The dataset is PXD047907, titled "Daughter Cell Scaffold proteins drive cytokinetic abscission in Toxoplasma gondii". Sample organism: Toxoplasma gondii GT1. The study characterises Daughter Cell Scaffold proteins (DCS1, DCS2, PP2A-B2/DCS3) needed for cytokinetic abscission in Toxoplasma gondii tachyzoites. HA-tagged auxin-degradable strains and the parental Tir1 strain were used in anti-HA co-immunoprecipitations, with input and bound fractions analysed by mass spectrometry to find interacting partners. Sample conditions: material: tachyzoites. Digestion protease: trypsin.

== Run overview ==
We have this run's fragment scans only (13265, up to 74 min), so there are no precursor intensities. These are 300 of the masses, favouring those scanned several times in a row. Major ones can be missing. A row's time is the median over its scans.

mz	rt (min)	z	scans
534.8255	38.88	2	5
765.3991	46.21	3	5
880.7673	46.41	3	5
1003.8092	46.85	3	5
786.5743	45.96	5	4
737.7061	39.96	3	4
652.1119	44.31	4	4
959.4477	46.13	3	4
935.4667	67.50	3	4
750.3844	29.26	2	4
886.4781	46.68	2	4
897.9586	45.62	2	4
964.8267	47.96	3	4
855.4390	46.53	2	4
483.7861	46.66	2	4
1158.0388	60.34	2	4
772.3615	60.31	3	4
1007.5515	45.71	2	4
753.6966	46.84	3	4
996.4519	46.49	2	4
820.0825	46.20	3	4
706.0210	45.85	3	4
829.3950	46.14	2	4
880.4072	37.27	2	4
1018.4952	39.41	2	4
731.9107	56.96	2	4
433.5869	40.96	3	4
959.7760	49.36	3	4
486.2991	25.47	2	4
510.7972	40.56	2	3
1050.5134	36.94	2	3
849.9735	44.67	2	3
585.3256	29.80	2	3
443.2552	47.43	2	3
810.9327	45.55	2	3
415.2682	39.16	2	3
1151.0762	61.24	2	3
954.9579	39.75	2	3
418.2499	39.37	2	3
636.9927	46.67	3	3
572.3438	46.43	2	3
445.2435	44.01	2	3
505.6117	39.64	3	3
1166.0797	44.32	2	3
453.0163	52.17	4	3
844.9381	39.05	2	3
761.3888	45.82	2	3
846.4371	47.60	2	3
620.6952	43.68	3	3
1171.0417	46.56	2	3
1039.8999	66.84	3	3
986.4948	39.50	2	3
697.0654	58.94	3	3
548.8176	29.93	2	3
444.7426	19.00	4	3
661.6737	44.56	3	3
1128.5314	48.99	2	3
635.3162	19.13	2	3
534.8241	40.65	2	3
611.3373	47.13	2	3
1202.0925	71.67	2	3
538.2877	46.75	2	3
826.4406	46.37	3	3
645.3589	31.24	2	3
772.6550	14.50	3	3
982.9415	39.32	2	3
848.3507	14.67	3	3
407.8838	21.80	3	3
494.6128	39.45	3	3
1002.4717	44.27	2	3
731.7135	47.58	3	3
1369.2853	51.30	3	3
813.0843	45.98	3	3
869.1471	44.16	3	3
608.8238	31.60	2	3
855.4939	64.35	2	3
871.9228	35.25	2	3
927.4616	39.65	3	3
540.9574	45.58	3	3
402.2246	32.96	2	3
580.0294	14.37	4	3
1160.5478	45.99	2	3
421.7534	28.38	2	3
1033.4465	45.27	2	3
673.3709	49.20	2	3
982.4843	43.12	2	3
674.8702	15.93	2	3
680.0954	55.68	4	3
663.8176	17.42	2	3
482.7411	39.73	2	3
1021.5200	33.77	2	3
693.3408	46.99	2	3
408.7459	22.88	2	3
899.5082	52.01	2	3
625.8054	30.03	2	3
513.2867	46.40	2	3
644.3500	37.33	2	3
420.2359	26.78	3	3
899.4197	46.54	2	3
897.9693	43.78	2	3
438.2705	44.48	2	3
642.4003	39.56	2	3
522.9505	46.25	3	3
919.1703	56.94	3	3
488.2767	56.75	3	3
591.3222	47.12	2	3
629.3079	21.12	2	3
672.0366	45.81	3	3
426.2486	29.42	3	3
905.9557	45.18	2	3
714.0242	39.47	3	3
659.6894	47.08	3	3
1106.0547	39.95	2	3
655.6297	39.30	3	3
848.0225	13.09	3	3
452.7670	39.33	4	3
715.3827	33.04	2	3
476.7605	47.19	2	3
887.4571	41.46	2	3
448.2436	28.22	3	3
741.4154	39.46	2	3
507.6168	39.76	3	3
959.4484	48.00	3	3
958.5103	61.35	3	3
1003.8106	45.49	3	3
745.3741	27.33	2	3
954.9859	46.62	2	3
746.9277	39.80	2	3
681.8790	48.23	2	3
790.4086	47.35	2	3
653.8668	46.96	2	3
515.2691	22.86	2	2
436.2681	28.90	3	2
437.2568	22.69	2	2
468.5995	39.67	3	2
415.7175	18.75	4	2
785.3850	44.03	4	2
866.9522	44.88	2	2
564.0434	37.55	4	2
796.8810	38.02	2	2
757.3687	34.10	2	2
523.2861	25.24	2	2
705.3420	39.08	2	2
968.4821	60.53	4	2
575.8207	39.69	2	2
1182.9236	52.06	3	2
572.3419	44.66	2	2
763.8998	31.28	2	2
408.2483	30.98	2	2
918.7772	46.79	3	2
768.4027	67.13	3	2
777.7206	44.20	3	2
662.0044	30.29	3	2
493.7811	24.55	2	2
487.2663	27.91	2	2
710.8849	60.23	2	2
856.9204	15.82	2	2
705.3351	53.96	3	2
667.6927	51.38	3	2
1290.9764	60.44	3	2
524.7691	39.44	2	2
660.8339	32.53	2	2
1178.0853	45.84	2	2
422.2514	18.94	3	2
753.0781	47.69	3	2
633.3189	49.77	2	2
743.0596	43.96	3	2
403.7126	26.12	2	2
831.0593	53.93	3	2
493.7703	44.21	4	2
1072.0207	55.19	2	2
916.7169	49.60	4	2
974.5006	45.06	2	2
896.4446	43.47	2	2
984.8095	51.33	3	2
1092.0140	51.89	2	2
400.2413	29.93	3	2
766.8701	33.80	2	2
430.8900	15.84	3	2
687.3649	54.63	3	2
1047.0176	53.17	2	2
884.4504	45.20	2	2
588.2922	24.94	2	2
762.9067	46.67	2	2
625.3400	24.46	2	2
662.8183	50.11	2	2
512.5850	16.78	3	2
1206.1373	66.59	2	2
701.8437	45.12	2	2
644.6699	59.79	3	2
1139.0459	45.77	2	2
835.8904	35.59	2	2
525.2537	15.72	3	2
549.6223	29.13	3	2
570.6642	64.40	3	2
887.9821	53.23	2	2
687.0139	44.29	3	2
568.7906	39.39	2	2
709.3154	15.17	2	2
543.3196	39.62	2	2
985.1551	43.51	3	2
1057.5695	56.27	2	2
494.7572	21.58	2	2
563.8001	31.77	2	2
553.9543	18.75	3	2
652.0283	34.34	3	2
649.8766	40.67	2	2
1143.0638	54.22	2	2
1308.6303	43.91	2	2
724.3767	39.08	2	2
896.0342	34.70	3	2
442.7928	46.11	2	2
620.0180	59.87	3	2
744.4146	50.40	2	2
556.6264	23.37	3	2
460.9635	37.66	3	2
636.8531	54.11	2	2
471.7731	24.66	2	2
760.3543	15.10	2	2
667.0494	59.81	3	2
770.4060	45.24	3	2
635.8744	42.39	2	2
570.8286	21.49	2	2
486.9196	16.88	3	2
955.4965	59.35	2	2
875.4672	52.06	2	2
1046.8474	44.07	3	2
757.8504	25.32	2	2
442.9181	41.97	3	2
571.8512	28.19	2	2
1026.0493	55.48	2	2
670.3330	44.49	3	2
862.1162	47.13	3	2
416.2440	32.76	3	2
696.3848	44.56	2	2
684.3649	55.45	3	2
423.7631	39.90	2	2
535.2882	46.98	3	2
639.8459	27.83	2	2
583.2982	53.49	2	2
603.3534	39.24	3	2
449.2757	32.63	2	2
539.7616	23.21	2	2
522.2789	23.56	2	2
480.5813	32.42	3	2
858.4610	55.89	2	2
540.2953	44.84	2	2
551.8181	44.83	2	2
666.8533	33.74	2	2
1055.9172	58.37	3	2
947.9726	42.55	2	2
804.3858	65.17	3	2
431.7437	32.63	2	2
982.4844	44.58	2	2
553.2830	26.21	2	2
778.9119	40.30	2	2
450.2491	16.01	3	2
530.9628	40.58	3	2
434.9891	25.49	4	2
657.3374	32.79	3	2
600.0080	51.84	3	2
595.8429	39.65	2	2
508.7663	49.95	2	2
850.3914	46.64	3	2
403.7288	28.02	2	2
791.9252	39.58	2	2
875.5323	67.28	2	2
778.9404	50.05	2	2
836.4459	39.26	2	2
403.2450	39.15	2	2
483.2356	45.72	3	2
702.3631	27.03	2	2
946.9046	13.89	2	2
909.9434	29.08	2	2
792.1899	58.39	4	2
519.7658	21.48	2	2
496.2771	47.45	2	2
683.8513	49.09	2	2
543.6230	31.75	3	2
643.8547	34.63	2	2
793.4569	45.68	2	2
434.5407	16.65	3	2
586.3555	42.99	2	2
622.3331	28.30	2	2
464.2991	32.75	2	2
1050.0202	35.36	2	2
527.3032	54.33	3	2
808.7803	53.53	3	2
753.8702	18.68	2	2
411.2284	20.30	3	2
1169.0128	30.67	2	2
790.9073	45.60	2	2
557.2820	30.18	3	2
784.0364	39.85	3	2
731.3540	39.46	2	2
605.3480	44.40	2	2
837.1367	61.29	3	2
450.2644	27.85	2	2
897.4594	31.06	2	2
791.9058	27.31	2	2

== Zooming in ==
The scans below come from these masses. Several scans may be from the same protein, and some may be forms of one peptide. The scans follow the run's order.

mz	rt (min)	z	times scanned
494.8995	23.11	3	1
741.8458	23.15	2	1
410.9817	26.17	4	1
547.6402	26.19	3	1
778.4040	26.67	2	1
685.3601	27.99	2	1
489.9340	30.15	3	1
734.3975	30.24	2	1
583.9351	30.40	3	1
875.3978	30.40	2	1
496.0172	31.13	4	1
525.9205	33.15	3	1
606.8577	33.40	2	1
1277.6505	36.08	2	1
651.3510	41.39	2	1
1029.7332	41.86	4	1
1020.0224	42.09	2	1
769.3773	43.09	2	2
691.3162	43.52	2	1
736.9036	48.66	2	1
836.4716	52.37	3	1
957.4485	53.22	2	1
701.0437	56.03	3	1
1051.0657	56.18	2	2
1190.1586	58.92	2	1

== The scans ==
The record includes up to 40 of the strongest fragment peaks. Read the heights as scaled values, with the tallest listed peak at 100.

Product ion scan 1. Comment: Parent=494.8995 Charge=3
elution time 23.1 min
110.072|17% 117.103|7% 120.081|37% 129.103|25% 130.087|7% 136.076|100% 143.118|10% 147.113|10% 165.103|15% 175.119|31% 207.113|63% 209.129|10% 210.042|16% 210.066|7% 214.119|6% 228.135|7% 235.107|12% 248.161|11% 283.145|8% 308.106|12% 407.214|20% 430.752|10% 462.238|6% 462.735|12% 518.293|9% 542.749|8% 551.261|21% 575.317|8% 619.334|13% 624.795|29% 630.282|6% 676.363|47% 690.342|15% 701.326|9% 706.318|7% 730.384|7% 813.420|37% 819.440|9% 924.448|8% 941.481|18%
Fragment annotation:
175.119  y1 +R
209.129  y3²⁺ +LE
518.293  y4 +T
619.334  y5 +T
676.363  y6 +G
813.420  y7 +H
407.214  y7²⁺
941.481  y8 +Q
551.261  y9²⁺ +C(cam)
624.795  y10²⁺ +F
706.318  y11²⁺ +Y
235.107  b2 +AY
924.448  y8-NH3
462.238  y8-H2O²⁺
462.735  y8-NH3²⁺
542.749  y9-NH3²⁺
207.113  a2
308.106  internal FC(cam)
110.072  imm H
120.081  imm F
136.076  imm Y
Sequence: AYFC(cam)QHGTTLER (prob. 99%)
Source protein: Histidine--tRNA ligase, cytoplasmic (TGGT1_280600, S7W2N3)

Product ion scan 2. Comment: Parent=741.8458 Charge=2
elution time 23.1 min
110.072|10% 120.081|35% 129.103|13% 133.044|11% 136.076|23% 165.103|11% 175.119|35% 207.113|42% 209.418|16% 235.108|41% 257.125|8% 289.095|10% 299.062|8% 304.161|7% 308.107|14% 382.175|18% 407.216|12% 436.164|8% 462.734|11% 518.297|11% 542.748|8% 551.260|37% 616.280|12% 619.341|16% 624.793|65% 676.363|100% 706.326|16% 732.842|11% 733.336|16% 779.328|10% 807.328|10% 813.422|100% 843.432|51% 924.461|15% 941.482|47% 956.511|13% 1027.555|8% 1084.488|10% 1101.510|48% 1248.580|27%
The same neutral mass as scan 1, in a different charge state and at about the same time. Shared peaks include that scan's y5, y6, y7, y7²⁺, y8, y9²⁺, y10²⁺ and y11²⁺.
Fragment annotation:
175.119  y1 +R
304.161  y2 +E
518.297  y4 +TL
619.341  y5 +T
676.363  y6 +G
813.422  y7 +H
407.216  y7²⁺
941.482  y8 +Q
1101.510  y9 +C(cam)
551.260  y9²⁺
1248.580  y10 +F
624.793  y10²⁺
706.326  y11²⁺ +Y
235.108  b2 +AY
382.175  b3 +F
807.328  b6 +C(cam)QH
924.461  y8-NH3
462.734  y8-NH3²⁺
1084.488  y9-NH3
542.748  y9-NH3²⁺
616.280  y10-NH3²⁺
207.113  a2
779.328  a6
732.842  parent-H2O²⁺
733.336  parent-NH3²⁺
289.095  internal C(cam)Q
308.107  internal FC(cam)
436.164  internal FC(cam)Q
110.072  imm H
120.081  imm F
133.044  imm C(cam)
136.076  imm Y
Sequence: AYFC(cam)QHGTTLER (prob. 99%)
Source protein: Histidine--tRNA ligase, cytoplasmic (TGGT1_280600, S7W2N3)
Probable co-eluting peptide: NAAAQALPATPQSSR, 2+, precursor 741.89. Ions: b3 257.125, y8 843.432, y9 956.511, y10 1027.555

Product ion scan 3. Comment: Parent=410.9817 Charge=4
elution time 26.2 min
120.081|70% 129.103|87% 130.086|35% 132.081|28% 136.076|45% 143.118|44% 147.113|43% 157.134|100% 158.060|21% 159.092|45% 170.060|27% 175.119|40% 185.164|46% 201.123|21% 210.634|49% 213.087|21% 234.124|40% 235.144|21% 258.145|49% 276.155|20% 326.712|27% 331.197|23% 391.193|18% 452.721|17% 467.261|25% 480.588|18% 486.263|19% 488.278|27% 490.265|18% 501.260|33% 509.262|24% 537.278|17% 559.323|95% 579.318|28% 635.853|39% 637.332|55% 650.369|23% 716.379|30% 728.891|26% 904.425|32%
Fragment annotation:
147.113  y1 +K
276.155  y2 +E
501.260  y8²⁺
579.318  y9²⁺ +R
635.853  y10²⁺ +L
728.891  y11²⁺ +W
486.263  y11³⁺
129.103  y1-H2O
130.086  y1-NH3
258.145  y2-H2O
157.134  a2
159.092  imm W
Sequence: AIWLRPKEEIEEK (prob. 99%)
Source protein: Putative heat shock protein 90 (TGGT1_244560, S7VTT7)

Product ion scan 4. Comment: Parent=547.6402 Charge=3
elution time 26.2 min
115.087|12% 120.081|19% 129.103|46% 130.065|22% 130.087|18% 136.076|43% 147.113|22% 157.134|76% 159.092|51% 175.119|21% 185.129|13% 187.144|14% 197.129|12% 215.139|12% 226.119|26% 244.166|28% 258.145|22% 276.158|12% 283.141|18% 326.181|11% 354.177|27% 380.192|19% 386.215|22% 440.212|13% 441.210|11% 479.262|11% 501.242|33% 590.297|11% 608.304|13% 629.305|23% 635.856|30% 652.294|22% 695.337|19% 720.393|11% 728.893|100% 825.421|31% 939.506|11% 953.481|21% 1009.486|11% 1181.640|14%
Same neutral mass as scan 3, in a different charge state and at about the same time. The peaks in common include that scan's y1, y2, y10²⁺ and y11²⁺.
Fragment annotation:
147.113  y1 +K
276.158  y2 +E
635.856  y10²⁺
728.893  y11²⁺ +W
185.129  b2 +AI
129.103  y1-H2O
130.087  y1-NH3
258.145  y2-H2O
720.393  y11-NH3²⁺
157.134  a2
159.092  imm W
Sequence: AIWLRPKEEIEEK (prob. 90%)
Source protein: Putative heat shock protein 90 (TGGT1_244560, S7VTT7)

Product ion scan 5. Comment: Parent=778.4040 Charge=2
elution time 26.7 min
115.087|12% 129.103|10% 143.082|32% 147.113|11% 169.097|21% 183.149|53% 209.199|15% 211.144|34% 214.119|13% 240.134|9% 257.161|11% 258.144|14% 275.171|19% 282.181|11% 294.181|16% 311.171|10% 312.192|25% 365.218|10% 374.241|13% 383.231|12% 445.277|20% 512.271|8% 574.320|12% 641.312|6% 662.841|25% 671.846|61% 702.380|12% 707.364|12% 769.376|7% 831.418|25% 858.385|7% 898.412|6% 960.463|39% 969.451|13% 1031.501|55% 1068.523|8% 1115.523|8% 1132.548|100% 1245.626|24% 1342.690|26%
Fragment annotation:
147.113  y1 +K
275.171  y2 +Q
374.241  y3 +V
445.277  y4 +A
574.320  y5 +E
702.380  y6 +Q
831.418  y7 +E
960.463  y8 +E
1031.501  y9 +A
1132.548  y10 +T
1245.626  y11 +L
1342.690  y12 +P
671.846  y12²⁺
707.364  y13²⁺ +A
143.082  b2 +AA
214.119  b3 +A
311.171  b4 +P
129.103  y1-H2O
257.161  y2-H2O
258.144  y2-NH3
1115.523  y10-NH3
662.841  y12-H2O²⁺
115.087  a2
169.097  internal AP
183.149  internal PL-CO
211.144  internal PL
240.134  internal AAP
282.181  internal APL
294.181  internal PLT-H2O
312.192  internal PLT
383.231  internal APLT
512.271  internal PLTAE
641.312  internal PLTAEE
Sequence: AAAPLTAEEQEAVQK (prob. 99%)
Source protein: Putative heat shock protein 90 (TGGT1_244560, S7VTT7)

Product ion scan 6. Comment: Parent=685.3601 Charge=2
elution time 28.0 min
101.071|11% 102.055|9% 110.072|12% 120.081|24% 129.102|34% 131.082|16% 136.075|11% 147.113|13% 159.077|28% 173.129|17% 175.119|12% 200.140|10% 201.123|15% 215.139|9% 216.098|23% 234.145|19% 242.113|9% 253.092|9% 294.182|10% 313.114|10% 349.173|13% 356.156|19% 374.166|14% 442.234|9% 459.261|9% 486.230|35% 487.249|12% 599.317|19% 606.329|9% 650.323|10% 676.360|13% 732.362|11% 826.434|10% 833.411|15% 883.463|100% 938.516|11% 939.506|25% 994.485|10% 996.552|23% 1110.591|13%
Fragment annotation:
147.113  y1 +K
234.145  y2 +S
349.173  y3 +D
486.230  y4 +H
599.317  y5 +L
826.434  y7 +NL
883.463  y8 +G
442.234  y8²⁺
996.552  y9 +I
1110.591  y10 +N
606.329  y11²⁺ +T
159.077  b2 +SA
374.166  b4 +TN
487.249  b5 +I
129.102  y1-H2O
242.113  b3-H2O
356.156  b4-H2O
131.082  a2
676.360  parent-H2O²⁺
216.098  internal TN
253.092  internal HD
110.072  imm H
Sequence: SATNIGNLLHDSK (prob. 99%)
Source protein: Histidine--tRNA ligase, cytoplasmic (TGGT1_280600, S7W2N3)

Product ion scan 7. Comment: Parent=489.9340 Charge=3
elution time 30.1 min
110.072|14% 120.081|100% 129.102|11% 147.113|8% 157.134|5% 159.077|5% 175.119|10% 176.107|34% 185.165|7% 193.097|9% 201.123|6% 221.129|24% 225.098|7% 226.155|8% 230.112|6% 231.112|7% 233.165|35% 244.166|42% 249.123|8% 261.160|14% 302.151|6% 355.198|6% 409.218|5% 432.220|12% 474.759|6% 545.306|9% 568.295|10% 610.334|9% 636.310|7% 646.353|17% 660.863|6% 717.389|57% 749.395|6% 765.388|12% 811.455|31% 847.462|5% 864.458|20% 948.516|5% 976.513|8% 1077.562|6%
Fragment annotation:
147.113  y1 +K
244.166  y2 +P
811.455  y7
948.516  y8 +H
474.759  y8²⁺
610.334  y11²⁺ +ALS
660.863  y12²⁺ +T
249.123  b2 +FT
129.102  y1-H2O
226.155  y2-H2O
355.198  y3-H2O
231.112  b2-H2O
302.151  b3-H2O
221.129  a2
201.123  internal LS
225.098  internal SH
409.218  internal ALSH
568.295  internal PEVLE
110.072  imm H
120.081  imm F
Sequence: FTALSHPEVLEPK (prob. 99%)
Source protein: Putative heat shock protein 90 (TGGT1_244560, S7VTT7)

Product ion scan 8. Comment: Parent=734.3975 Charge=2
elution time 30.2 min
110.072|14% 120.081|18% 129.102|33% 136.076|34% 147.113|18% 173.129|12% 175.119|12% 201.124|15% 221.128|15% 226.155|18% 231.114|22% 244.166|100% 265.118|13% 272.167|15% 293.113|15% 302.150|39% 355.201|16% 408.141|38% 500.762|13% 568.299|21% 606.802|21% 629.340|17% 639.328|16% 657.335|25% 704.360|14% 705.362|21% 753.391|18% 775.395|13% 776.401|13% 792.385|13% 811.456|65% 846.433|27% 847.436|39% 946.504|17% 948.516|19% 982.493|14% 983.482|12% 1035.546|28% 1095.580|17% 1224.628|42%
The same neutral mass as scan 7, at another charge and at about the same time. The peaks in common include that scan's y1, y2, y7 and y8.
Fragment annotation:
147.113  y1 +K
244.166  y2 +P
811.456  y7
948.516  y8 +H
1035.546  y9 +S
657.335  b6
982.493  b9 +PEV
1095.580  b10 +L
1224.628  b11 +E
129.102  y1-H2O
226.155  y2-H2O
355.201  y3-H2O
231.114  b2-H2O
302.150  b3-H2O
639.328  b6-H2O
221.128  a2
629.340  a6
173.129  internal LS-CO
201.124  internal LS
568.299  internal PEVLE
110.072  imm H
120.081  imm F
Sequence: FTALSHPEVLEPK (prob. 99%)
Source protein: Putative heat shock protein 90 (TGGT1_244560, S7VTT7)

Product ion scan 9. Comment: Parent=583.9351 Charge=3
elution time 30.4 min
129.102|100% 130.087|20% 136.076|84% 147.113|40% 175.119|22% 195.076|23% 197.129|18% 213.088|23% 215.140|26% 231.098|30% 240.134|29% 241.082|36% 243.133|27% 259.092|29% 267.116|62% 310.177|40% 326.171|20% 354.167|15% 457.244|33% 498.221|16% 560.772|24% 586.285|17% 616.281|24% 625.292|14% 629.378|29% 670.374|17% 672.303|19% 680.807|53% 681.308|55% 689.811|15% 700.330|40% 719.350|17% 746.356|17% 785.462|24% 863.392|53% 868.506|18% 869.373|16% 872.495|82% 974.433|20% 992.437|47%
Fragment annotation:
147.113  y1 +K
310.177  y2 +Y
457.244  y3 +F
586.285  y4 +E
700.330  y5 +N
863.392  y6 +Y
992.437  y7 +E
560.772  y8²⁺ +K
625.292  y9²⁺ +E
689.811  y10²⁺ +E
746.356  y11²⁺ +I
259.092  b2 +EE
129.102  y1-H2O
130.087  y1-NH3
974.433  y7-H2O
616.281  y9-H2O²⁺
680.807  y10-H2O²⁺
241.082  b2-H2O
354.167  b3-H2O
231.098  a2
215.140  internal EI-CO
243.133  internal EI
136.076  imm Y
681.308  y10-H2O²⁺ isotope
Sequence: EEIEEKEYNEFYK (prob. 99%)
Source protein: Putative heat shock protein 90 (TGGT1_244560, S7VTT7)

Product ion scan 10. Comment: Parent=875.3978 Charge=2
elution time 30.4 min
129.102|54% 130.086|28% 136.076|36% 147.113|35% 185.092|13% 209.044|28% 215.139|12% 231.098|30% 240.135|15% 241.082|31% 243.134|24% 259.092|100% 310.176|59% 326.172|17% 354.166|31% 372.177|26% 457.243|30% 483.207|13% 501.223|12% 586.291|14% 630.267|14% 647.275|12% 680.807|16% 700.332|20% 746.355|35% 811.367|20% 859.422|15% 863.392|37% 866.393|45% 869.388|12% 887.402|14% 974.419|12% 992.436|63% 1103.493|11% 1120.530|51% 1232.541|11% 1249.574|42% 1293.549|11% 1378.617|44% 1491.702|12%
Same neutral mass as scan 9, at another charge and at about the same time. Shared peaks include scan 9's y1, y2, y3, y4, y5, y6, y7 and y11²⁺.
Fragment annotation:
147.113  y1 +K
310.176  y2 +Y
457.243  y3 +F
586.291  y4 +E
700.332  y5 +N
863.392  y6 +Y
992.436  y7 +E
1120.530  y8 +K
1249.574  y9 +E
1378.617  y10 +E
1491.702  y11 +I
746.355  y11²⁺
259.092  b2 +EE
372.177  b3 +I
501.223  b4 +E
630.267  b5 +E
887.402  b7 +KE
1293.549  b10 +YNE
647.275  b10²⁺
129.102  y1-H2O
130.086  y1-NH3
974.419  y7-H2O
1232.541  y9-NH3
680.807  y10-H2O²⁺
241.082  b2-H2O
354.166  b3-H2O
483.207  b4-H2O
869.388  b7-H2O
231.098  a2
866.393  parent-H2O²⁺
215.139  internal EI-CO
243.134  internal EI
136.076  imm Y
Sequence: EEIEEKEYNEFYK (prob. 99%)
Source protein: Putative heat shock protein 90 (TGGT1_244560, S7VTT7)

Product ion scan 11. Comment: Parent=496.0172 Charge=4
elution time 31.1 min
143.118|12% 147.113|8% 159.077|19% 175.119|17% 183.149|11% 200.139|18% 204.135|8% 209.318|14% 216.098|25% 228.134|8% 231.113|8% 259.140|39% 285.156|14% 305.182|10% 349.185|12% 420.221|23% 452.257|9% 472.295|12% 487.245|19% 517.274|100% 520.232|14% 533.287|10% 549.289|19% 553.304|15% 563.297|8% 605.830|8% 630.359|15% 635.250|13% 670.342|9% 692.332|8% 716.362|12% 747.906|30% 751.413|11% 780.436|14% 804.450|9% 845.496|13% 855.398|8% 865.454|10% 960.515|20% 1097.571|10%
Compared with scan 6, the neutral mass is about 611.33 Da heavier. Recurring here: that scan's b2. Moved by the same mass, divided by the ion's charge: scan 6's y3 to 960.515 (y9 here), y4 to 1097.571 (y10 here), y8²⁺ to 747.906 (y14²⁺ here).
Fragment annotation:
175.119  y1 +R
349.185  y3 +SS
420.221  y4 +A
517.274  y5 +P
259.140  y5²⁺
630.359  y6 +L
960.515  y9 +DSK
1097.571  y10 +H
549.289  y10²⁺
605.830  y11²⁺ +L
747.906  y14²⁺ +GNL
804.450  y15²⁺ +I
159.077  b2 +SA
200.139  internal NI-CO
216.098  internal TN
228.134  internal NI
285.156  internal NIG
Sequence: SATNIGNLLHDSKLPASSR (prob. 99%)
Source protein: Histidine--tRNA ligase, cytoplasmic (TGGT1_280600, S7W2N3)

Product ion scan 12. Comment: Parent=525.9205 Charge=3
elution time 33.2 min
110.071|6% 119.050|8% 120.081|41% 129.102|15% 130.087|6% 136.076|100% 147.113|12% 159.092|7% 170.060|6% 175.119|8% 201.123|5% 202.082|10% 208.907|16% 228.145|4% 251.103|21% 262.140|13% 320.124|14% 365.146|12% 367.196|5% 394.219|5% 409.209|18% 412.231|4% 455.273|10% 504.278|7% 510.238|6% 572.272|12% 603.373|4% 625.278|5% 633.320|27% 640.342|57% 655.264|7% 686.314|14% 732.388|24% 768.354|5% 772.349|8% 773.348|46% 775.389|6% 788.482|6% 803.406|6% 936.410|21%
Fragment annotation:
147.113  y1 +K
262.140  y2 +D
409.209  y3 +F
572.272  y4 +Y
686.314  y5 +N
773.348  y6 +S
936.410  y7 +Y
228.145  b2 +RA
412.231  b4 +PS
640.342  b6 +DI
803.406  b7 +Y
129.102  y1-H2O
130.087  y1-NH3
394.219  b4-H2O
202.082  internal SN
251.103  internal YS
365.146  internal YSN
120.081  imm F
136.076  imm Y
Sequence: RAPSDIYSNYFDK (prob. 99%)
Source protein: Putative heat shock protein 90 (TGGT1_244560, S7VTT7)

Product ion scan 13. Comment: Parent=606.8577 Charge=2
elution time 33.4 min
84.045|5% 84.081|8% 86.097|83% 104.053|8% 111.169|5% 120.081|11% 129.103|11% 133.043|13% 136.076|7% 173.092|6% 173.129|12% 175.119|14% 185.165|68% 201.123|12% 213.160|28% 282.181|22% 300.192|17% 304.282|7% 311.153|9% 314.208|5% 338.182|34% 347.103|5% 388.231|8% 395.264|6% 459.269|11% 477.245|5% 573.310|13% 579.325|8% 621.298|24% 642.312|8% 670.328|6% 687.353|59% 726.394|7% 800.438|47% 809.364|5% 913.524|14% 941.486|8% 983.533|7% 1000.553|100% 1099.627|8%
Fragment annotation:
175.119  y1 +R
388.231  y4 +GGV
459.269  y5 +A
573.310  y6 +N
687.353  y7 +N
800.438  y8 +L
913.524  y9 +L
1000.553  y10 +S
1099.627  y11 +V
213.160  b2 +IV
300.192  b3 +S
670.328  y7-NH3
983.533  y10-NH3
282.181  b3-H2O
395.264  b4-H2O
185.165  a2
173.129  internal SL-CO
201.123  internal SL
314.208  internal SLL
86.097  imm L/I
Sequence: IVSLLNNAGGVR (prob. 99%)
Source protein: Histidine--tRNA ligase, cytoplasmic (TGGT1_280600, S7W2N3)

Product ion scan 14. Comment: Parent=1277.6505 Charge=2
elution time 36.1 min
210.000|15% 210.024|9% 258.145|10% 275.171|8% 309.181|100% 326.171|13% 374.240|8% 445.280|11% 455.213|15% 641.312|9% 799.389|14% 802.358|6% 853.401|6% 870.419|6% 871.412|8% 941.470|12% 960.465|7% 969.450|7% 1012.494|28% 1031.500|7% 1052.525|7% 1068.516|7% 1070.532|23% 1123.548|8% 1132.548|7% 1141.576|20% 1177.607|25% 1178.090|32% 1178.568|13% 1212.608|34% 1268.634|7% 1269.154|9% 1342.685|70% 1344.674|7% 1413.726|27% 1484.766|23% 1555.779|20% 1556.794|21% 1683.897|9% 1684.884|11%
Compared with scan 5, the neutral mass is about 998.49 Da heavier. Recurring here: scan 5's y2, y3, y4, y8, y9, y10 and y12. Shifted by that mass: that scan's b2 to 1141.576 (b11 here), b3 to 1212.608 (b12 here).
Fragment annotation:
275.171  y2 +QK
374.240  y3 +V
445.280  y4 +A
960.465  y8
1031.500  y9 +A
1132.548  y10 +T
1342.685  y12 +PL
1413.726  y13 +A
1484.766  y14 +A
1555.779  y15 +A
1683.897  y16 +K
1177.607  y22²⁺
871.412  b8
1070.532  b10 +KA
1141.576  b11 +A
1212.608  b12 +A
258.145  y2-NH3
941.470  y18-H2O²⁺
853.401  b8-H2O
1052.525  b10-H2O
1123.548  b11-H2O
1268.634  parent-H2O²⁺
1269.154  parent-NH3²⁺
326.171  internal PID
455.213  internal PIDE
641.312  internal PLTAEE
1556.794  y15 isotope
Sequence: SLPIDESEKAAAPLTAEEQEAVQK (prob. 99%)
Source protein: Putative heat shock protein 90 (TGGT1_244560, S7VTT7)

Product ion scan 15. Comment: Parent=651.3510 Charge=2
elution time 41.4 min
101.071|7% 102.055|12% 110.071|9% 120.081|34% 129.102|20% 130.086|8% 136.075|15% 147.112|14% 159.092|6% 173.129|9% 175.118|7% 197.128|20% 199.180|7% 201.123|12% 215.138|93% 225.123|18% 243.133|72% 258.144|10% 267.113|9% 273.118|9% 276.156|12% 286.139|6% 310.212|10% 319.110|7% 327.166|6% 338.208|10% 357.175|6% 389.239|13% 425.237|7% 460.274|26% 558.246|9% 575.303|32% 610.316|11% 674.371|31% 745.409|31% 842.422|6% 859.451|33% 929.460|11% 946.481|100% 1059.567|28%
Fragment annotation:
147.112  y1 +K
276.156  y2 +E
389.239  y3 +L
460.274  y4 +A
575.303  y5 +D
674.371  y6 +V
745.409  y7 +A
859.451  y8 +N
946.481  y9 +S
1059.567  y10 +I
243.133  b2 +EL
842.422  b8
129.102  y1-H2O
130.086  y1-NH3
258.144  y2-H2O
929.460  y9-NH3
225.123  b2-H2O
338.208  b3-H2O
425.237  b4-H2O
610.316  b6-H2O
102.055  a1
215.138  a2
173.129  internal IS-CO
201.123  internal IS
273.118  internal SNA
286.139  internal AVD
357.175  internal AVDA
Sequence: ELISNAVDALEK (prob. 99%)
Source protein: Putative heat shock protein 90 (TGGT1_244560, S7VTT7)

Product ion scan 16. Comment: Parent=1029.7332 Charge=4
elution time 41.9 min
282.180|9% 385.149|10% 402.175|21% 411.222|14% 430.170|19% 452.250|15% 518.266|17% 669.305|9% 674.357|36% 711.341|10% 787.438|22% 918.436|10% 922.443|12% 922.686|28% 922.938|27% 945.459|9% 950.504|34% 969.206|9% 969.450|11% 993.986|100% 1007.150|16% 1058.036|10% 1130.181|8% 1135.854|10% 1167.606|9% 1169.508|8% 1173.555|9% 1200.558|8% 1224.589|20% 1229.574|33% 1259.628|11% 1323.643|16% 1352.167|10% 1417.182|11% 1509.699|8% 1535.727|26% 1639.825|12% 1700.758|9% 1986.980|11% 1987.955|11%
Fragment annotation:
518.266  y6
674.357  y8 +GV
787.438  y9 +L
950.504  y10 +Y
1323.643  y13 +C(cam)NV
1535.727  y15 +PD
945.459  y18²⁺ +PEK
1986.980  y19 +P
993.986  y19²⁺
1058.036  y20²⁺ +K
1259.628  y24²⁺
1352.167  y26²⁺ +GQ
1509.699  y29²⁺ +GEE
1135.854  y32³⁺ +EEE
1173.555  y33³⁺ +L
1229.574  y35³⁺ +PA
430.170  b4
711.341  b7 +PAL
402.175  a4
282.180  internal PAL
411.222  internal PALE
452.250  internal KPPE
669.305  internal PALEEE
Sequence: GGEWPALEEEGEEGQANAFKPPEKPDC(cam)NVYLGVGTAGGR (prob. 90%)
Source protein: Histidine--tRNA ligase, cytoplasmic (TGGT1_280600, S7W2N3)

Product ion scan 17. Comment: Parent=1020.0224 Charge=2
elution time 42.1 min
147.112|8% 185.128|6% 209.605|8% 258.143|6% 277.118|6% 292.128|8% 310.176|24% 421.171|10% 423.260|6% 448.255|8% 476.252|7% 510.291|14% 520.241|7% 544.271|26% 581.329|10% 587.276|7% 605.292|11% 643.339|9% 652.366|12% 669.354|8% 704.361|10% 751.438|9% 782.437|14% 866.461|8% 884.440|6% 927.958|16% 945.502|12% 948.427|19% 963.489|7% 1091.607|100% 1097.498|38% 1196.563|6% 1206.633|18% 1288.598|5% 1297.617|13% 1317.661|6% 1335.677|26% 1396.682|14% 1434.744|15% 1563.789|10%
Fragment annotation:
147.112  y1 +K
310.176  y2 +Y
423.260  y3 +L
510.291  y4 +S
581.329  y5 +A
652.366  y6 +A
751.438  y7 +V
866.461  y8 +D
1091.607  y10 +PK
1206.633  y11 +D
1335.677  y12 +E
1434.744  y13 +V
1563.789  y14 +E
884.440  y16²⁺ +GF
927.958  y17²⁺ +S
185.128  b2 +LA
476.252  b5 +SGF
605.292  b6 +E
704.361  b7 +V
948.427  b9 +ED
1288.598  b12 +PKD
1317.661  y12-H2O
587.276  b6-H2O
448.255  a5
277.118  internal FE
292.128  internal SGF
421.171  internal SGFE
Sequence: LASGFEVEDPKDVAASLYK (prob. 99%)
Source protein: Putative heat shock protein 90 (TGGT1_244560, S7VTT7)

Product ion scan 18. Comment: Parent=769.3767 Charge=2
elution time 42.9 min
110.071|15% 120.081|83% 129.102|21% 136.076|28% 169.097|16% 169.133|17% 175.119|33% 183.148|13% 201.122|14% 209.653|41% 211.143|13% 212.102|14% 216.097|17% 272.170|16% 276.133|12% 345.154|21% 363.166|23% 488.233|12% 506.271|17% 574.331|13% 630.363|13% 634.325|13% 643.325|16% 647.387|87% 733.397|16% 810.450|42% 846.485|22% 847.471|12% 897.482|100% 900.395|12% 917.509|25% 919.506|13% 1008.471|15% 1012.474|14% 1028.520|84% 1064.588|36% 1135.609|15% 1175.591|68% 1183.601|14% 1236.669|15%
Fragment annotation:
175.119  y1 +R
647.387  y5
810.450  y6 +Y
897.482  y7 +S
1028.520  y8 +M
1175.591  y9 +F
363.166  b3 +FSQ
630.363  y5-NH3
643.325  y10-H2O²⁺
345.154  b3-H2O
183.148  internal PI-CO
211.143  internal PI
216.097  internal SQ
276.133  internal QF
120.081  imm F
136.076  imm Y
Sequence: FSQFMSYPIYVR (prob. 99%)
Source protein: Putative heat shock protein 90 (TGGT1_244560, S7VTT7)

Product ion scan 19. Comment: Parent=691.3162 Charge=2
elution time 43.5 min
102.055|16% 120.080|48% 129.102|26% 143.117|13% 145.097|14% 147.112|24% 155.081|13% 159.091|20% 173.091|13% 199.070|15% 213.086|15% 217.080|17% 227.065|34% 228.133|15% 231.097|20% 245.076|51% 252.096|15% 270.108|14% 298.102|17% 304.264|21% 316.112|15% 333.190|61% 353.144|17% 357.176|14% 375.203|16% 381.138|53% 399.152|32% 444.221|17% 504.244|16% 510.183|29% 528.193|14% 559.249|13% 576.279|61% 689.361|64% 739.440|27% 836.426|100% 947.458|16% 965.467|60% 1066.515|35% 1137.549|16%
Fragment annotation:
147.112  y1 +K
333.190  y2 +W
576.279  y4 +NE
689.361  y5 +L
836.426  y6 +F
965.467  y7 +E
1066.515  y8 +T
1137.549  y9 +A
245.076  b2 +ED
316.112  b3 +A
129.102  y1-H2O
444.221  y3-H2O
559.249  y4-NH3
947.458  y7-H2O
227.065  b2-H2O
298.102  b3-H2O
399.152  b4-H2O
528.193  b5-H2O
102.055  a1
217.080  a2
145.097  internal AT-CO
155.081  internal AT-H2O
173.091  internal AT
213.086  internal TE-H2O
228.133  internal LN
231.097  internal TE
357.176  internal LNE
375.203  internal FLN
504.244  internal EFLN
120.080  imm F
159.091  imm W
Sequence: EDATEFLNEWK (prob. 99%)
Source protein: Putative heat shock protein 90 (TGGT1_244560, S7VTT7)

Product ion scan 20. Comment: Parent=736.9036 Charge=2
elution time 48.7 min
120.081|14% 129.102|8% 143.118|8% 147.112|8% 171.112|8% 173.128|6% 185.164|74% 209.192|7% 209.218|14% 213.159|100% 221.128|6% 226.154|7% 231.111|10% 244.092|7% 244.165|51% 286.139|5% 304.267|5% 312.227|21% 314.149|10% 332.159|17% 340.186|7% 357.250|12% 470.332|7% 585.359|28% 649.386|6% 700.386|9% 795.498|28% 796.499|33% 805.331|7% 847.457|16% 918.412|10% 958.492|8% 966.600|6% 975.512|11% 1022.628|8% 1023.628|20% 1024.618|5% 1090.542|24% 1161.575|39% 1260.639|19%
Fragment annotation:
147.112  y1 +K
244.165  y2 +P
357.250  y3 +L
470.332  y4 +L
585.359  y5 +D
700.386  y6 +D
847.457  y7 +F
975.512  y8 +Q
1090.542  y9 +D
1161.575  y10 +A
1260.639  y11 +V
213.159  b2 +VL
312.227  b3 +V
129.102  y1-H2O
226.154  y2-H2O
958.492  y8-NH3
185.164  a2
143.118  internal VA-CO
171.112  internal VA
244.092  internal DQ
286.139  internal VAD
120.081  imm F
Sequence: VLVADQFDDLLPK (prob. 99%)
Source protein: Putative heat shock protein 90 (TGGT1_244560, S7VTT7)

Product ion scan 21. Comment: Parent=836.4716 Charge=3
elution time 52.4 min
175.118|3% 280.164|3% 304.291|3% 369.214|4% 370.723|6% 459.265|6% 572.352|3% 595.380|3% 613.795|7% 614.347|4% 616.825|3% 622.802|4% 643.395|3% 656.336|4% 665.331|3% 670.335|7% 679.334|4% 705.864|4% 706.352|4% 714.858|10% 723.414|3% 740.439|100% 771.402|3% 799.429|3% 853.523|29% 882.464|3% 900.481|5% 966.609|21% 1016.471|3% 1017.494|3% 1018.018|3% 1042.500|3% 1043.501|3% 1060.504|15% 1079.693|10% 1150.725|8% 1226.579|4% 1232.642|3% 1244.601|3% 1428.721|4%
Fragment annotation:
175.118  y1 +R
459.265  y4 +GNL
572.352  y5 +L
643.395  y6 +A
740.439  y7 +P
370.723  y7²⁺
853.523  y8 +L
966.609  y9 +L
1079.693  y10 +L
1150.725  y11 +A
614.347  b6
799.429  b8 +NA
900.481  b9 +T
1060.504  b10 +C(cam)
1244.601  b12 +PS
622.802  b12²⁺
679.334  b13²⁺ +L
1428.721  b14 +A
714.858  b14²⁺
771.402  b15²⁺ +L
723.414  y7-NH3
369.214  b4-NH3
882.464  b9-H2O
1042.500  b10-H2O
1226.579  b12-H2O
613.795  b12-H2O²⁺
670.335  b13-H2O²⁺
705.864  b14-H2O²⁺
706.352  b14-NH3²⁺
595.380  internal PSLALL
1043.501  b10-H2O isotope
Sequence: KSVAEVNATC(cam)PSLALLLPALGNLR (prob. 99%)
Source protein: Histidine--tRNA ligase, cytoplasmic (TGGT1_280600, S7W2N3)

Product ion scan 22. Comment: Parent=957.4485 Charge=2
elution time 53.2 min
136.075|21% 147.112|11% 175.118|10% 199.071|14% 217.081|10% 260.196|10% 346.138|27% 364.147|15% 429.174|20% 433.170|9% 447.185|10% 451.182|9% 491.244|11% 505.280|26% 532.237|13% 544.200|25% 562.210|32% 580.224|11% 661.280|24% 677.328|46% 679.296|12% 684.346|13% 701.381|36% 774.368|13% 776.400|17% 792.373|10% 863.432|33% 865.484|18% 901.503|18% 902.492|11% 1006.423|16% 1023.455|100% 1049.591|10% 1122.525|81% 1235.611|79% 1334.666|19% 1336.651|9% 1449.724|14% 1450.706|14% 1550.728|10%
Fragment annotation:
147.112  y1 +K
260.196  y2 +L
505.280  y4 +NM
677.328  y6 +GD
776.400  y7 +V
863.432  y8 +S
1023.455  y9 +C(cam)
1122.525  y10 +V
1235.611  y11 +L
1334.666  y12 +V
1449.724  y13 +D
1550.728  y14 +T
217.081  b2 +ES
364.147  b3 +F
580.224  b5 +TD
679.296  b6 +V
792.373  b7 +L
1006.423  y9-NH3
199.071  b2-H2O
346.138  b3-H2O
447.185  b4-H2O
562.210  b5-H2O
661.280  b6-H2O
774.368  b7-H2O
451.182  internal SFTD
Sequence: ESFTDVLVC(cam)SVGDNMLK (prob. 99%)
Source protein: Histidine--tRNA ligase, cytoplasmic (TGGT1_280600, S7W2N3)

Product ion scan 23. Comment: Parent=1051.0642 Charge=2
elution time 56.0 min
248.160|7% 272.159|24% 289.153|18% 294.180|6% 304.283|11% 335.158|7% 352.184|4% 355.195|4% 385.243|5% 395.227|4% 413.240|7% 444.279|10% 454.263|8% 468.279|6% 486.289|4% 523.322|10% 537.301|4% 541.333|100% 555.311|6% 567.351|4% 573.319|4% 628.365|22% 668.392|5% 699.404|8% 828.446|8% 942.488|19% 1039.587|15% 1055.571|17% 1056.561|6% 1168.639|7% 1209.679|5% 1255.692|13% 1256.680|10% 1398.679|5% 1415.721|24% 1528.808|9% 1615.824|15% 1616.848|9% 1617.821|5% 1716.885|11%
Fragment annotation:
248.160  y2 +TK
444.279  y4 +PV
541.333  y5 +P
628.365  y6 +S
699.404  y7 +A
828.446  y8 +E
942.488  y9 +N
1055.571  y10 +L
1168.639  y11 +L
1255.692  y12 +S
1415.721  y13 +C(cam)
1528.808  y14 +L
1615.824  y15 +S
1716.885  y16 +T
272.159  b3 +TGI
385.243  b4 +L
486.289  b5 +T
573.319  b6 +S
523.322  y5-H2O
1398.679  y13-NH3
468.279  b5-H2O
555.311  b6-H2O
668.392  b7-H2O
294.180  internal PPV
395.227  internal PPVT
Sequence: TGILTSLC(cam)SLLNEASPPVTK (prob. 99%)
Source protein: Histidine--tRNA ligase, cytoplasmic (TGGT1_280600, S7W2N3)

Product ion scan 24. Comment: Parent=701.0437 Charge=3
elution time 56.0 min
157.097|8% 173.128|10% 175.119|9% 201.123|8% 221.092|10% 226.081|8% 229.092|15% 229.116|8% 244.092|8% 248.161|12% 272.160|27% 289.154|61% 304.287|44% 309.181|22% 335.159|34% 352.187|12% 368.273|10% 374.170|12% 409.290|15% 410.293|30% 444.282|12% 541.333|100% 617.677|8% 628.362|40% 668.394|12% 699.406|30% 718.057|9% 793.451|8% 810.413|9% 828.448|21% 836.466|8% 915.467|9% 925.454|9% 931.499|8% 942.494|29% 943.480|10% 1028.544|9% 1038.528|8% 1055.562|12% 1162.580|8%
Same neutral mass as scan 23, at another charge and at about the same time. Recurring here: scan 23's y2, y4, y5, y6, y7, y8, y9 and y10.
Fragment annotation:
248.161  y2 +TK
444.282  y4 +PV
541.333  y5 +P
628.362  y6 +S
699.406  y7 +A
828.448  y8 +E
942.494  y9 +N
1055.562  y10 +L
272.160  b3 +TGI
925.454  y9-NH3
668.394  b7-H2O
915.467  b9-H2O
1028.544  b10-H2O
173.128  internal SL-CO
201.123  internal SL
226.081  internal NE-H2O
244.092  internal NE
Sequence: TGILTSLC(cam)SLLNEASPPVTK (prob. 90%)
Source protein: Histidine--tRNA ligase, cytoplasmic (TGGT1_280600, S7W2N3)

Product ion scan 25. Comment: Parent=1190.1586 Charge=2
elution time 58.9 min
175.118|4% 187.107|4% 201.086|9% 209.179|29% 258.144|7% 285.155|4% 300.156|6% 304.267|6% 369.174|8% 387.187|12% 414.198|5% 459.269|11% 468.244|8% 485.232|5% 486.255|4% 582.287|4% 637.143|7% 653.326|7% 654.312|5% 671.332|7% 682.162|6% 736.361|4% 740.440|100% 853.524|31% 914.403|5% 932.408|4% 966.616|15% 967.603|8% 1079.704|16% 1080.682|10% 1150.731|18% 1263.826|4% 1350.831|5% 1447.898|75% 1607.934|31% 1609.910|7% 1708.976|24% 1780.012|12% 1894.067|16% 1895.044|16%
Compared with scan 21, this peptide measures about 128.09 Da lighter. Shared peaks include that scan's y1, y4, y7, y8, y9, y10 and y11. Moved by the same mass: that scan's b6 to 486.255 (b5 here), b8 to 671.332 (b7 here), b10 to 932.408 (b9 here).
Fragment annotation:
175.118  y1 +R
459.269  y4 +GNL
740.440  y7 +PAL
853.524  y8 +L
966.616  y9 +L
1079.704  y10 +L
1150.731  y11 +A
1263.826  y12 +L
1350.831  y13 +S
1447.898  y14 +P
1607.934  y15 +C(cam)
1708.976  y16 +T
1780.012  y17 +A
1894.067  y18 +N
187.107  b2 +SV
258.144  b3 +A
387.187  b4 +E
486.255  b5 +V
671.332  b7 +NA
932.408  b9 +TC(cam)
369.174  b4-H2O
468.244  b5-H2O
582.287  b6-H2O
653.326  b7-H2O
654.312  b7-NH3
914.403  b9-H2O
201.086  internal AE
285.155  internal VNA
300.156  internal VAE
414.198  internal AEVN
Sequence: SVAEVNATC(cam)PSLALLLPALGNLR (prob. 99%)
Source protein: Histidine--tRNA ligase, cytoplasmic (TGGT1_280600, S7W2N3)

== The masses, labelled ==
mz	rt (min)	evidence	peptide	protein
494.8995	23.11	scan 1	AYFC(cam)QHGTTLER	Histidine--tRNA ligase, cytoplasmic (S7W2N3)
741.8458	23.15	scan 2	AYFC(cam)QHGTTLER	Histidine--tRNA ligase, cytoplasmic (S7W2N3)
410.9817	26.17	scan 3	AIWLRPKEEIEEK	Putative heat shock protein 90 (S7VTT7)
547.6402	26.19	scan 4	AIWLRPKEEIEEK	Putative heat shock protein 90 (S7VTT7)
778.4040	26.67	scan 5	AAAPLTAEEQEAVQK	Putative heat shock protein 90 (S7VTT7)
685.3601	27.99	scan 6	SATNIGNLLHDSK	Histidine--tRNA ligase, cytoplasmic (S7W2N3)
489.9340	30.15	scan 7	FTALSHPEVLEPK	Putative heat shock protein 90 (S7VTT7)
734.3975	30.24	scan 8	FTALSHPEVLEPK	Putative heat shock protein 90 (S7VTT7)
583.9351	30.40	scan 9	EEIEEKEYNEFYK	Putative heat shock protein 90 (S7VTT7)
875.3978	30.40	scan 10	EEIEEKEYNEFYK	Putative heat shock protein 90 (S7VTT7)
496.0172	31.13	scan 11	SATNIGNLLHDSKLPASSR	Histidine--tRNA ligase, cytoplasmic (S7W2N3)
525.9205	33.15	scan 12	RAPSDIYSNYFDK	Putative heat shock protein 90 (S7VTT7)
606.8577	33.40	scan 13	IVSLLNNAGGVR	Histidine--tRNA ligase, cytoplasmic (S7W2N3)
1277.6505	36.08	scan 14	SLPIDESEKAAAPLTAEEQEAVQK	Putative heat shock protein 90 (S7VTT7)
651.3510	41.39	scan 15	ELISNAVDALEK	Putative heat shock protein 90 (S7VTT7)
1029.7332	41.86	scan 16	GGEWPALEEEGEEGQANAFKPPEKPDC(cam)NVYLGVGTAGGR	Histidine--tRNA ligase, cytoplasmic (S7W2N3)
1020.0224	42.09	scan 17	LASGFEVEDPKDVAASLYK	Putative heat shock protein 90 (S7VTT7)
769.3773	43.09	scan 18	FSQFMSYPIYVR	Putative heat shock protein 90 (S7VTT7)
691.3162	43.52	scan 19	EDATEFLNEWK	Putative heat shock protein 90 (S7VTT7)
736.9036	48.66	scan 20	VLVADQFDDLLPK	Putative heat shock protein 90 (S7VTT7)
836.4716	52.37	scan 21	KSVAEVNATC(cam)PSLALLLPALGNLR	Histidine--tRNA ligase, cytoplasmic (S7W2N3)
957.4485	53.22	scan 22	ESFTDVLVC(cam)SVGDNMLK	Histidine--tRNA ligase, cytoplasmic (S7W2N3)
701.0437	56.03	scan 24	TGILTSLC(cam)SLLNEASPPVTK	Histidine--tRNA ligase, cytoplasmic (S7W2N3)
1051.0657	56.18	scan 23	TGILTSLC(cam)SLLNEASPPVTK	Histidine--tRNA ligase, cytoplasmic (S7W2N3)
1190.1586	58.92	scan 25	SVAEVNATC(cam)PSLALLLPALGNLR	Histidine--tRNA ligase, cytoplasmic (S7W2N3)

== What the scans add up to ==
- Scans 1, 2, 6, 11, 13, 16, 21, 22, 23, 24 and 25: 9 peptides of Histidine--tRNA ligase, cytoplasmic (TGGT1_280600, S7W2N3). These scans cover residues 221-252, 365-407, 511-549, 1114-1130 and 1224-1235 of its 1252 residues.
- Scans 3, 4, 5, 7, 8, 9, 10, 12, 14, 15, 17, 18, 19 and 20: 11 peptides of Putative heat shock protein 90 (TGGT1_244560, S7VTT7). These scans cover residues 60-83, 115-126, 129-141, 261-271, 279-290, 364-383, 415-427, 438-450 and 775-793 of its 853 residues.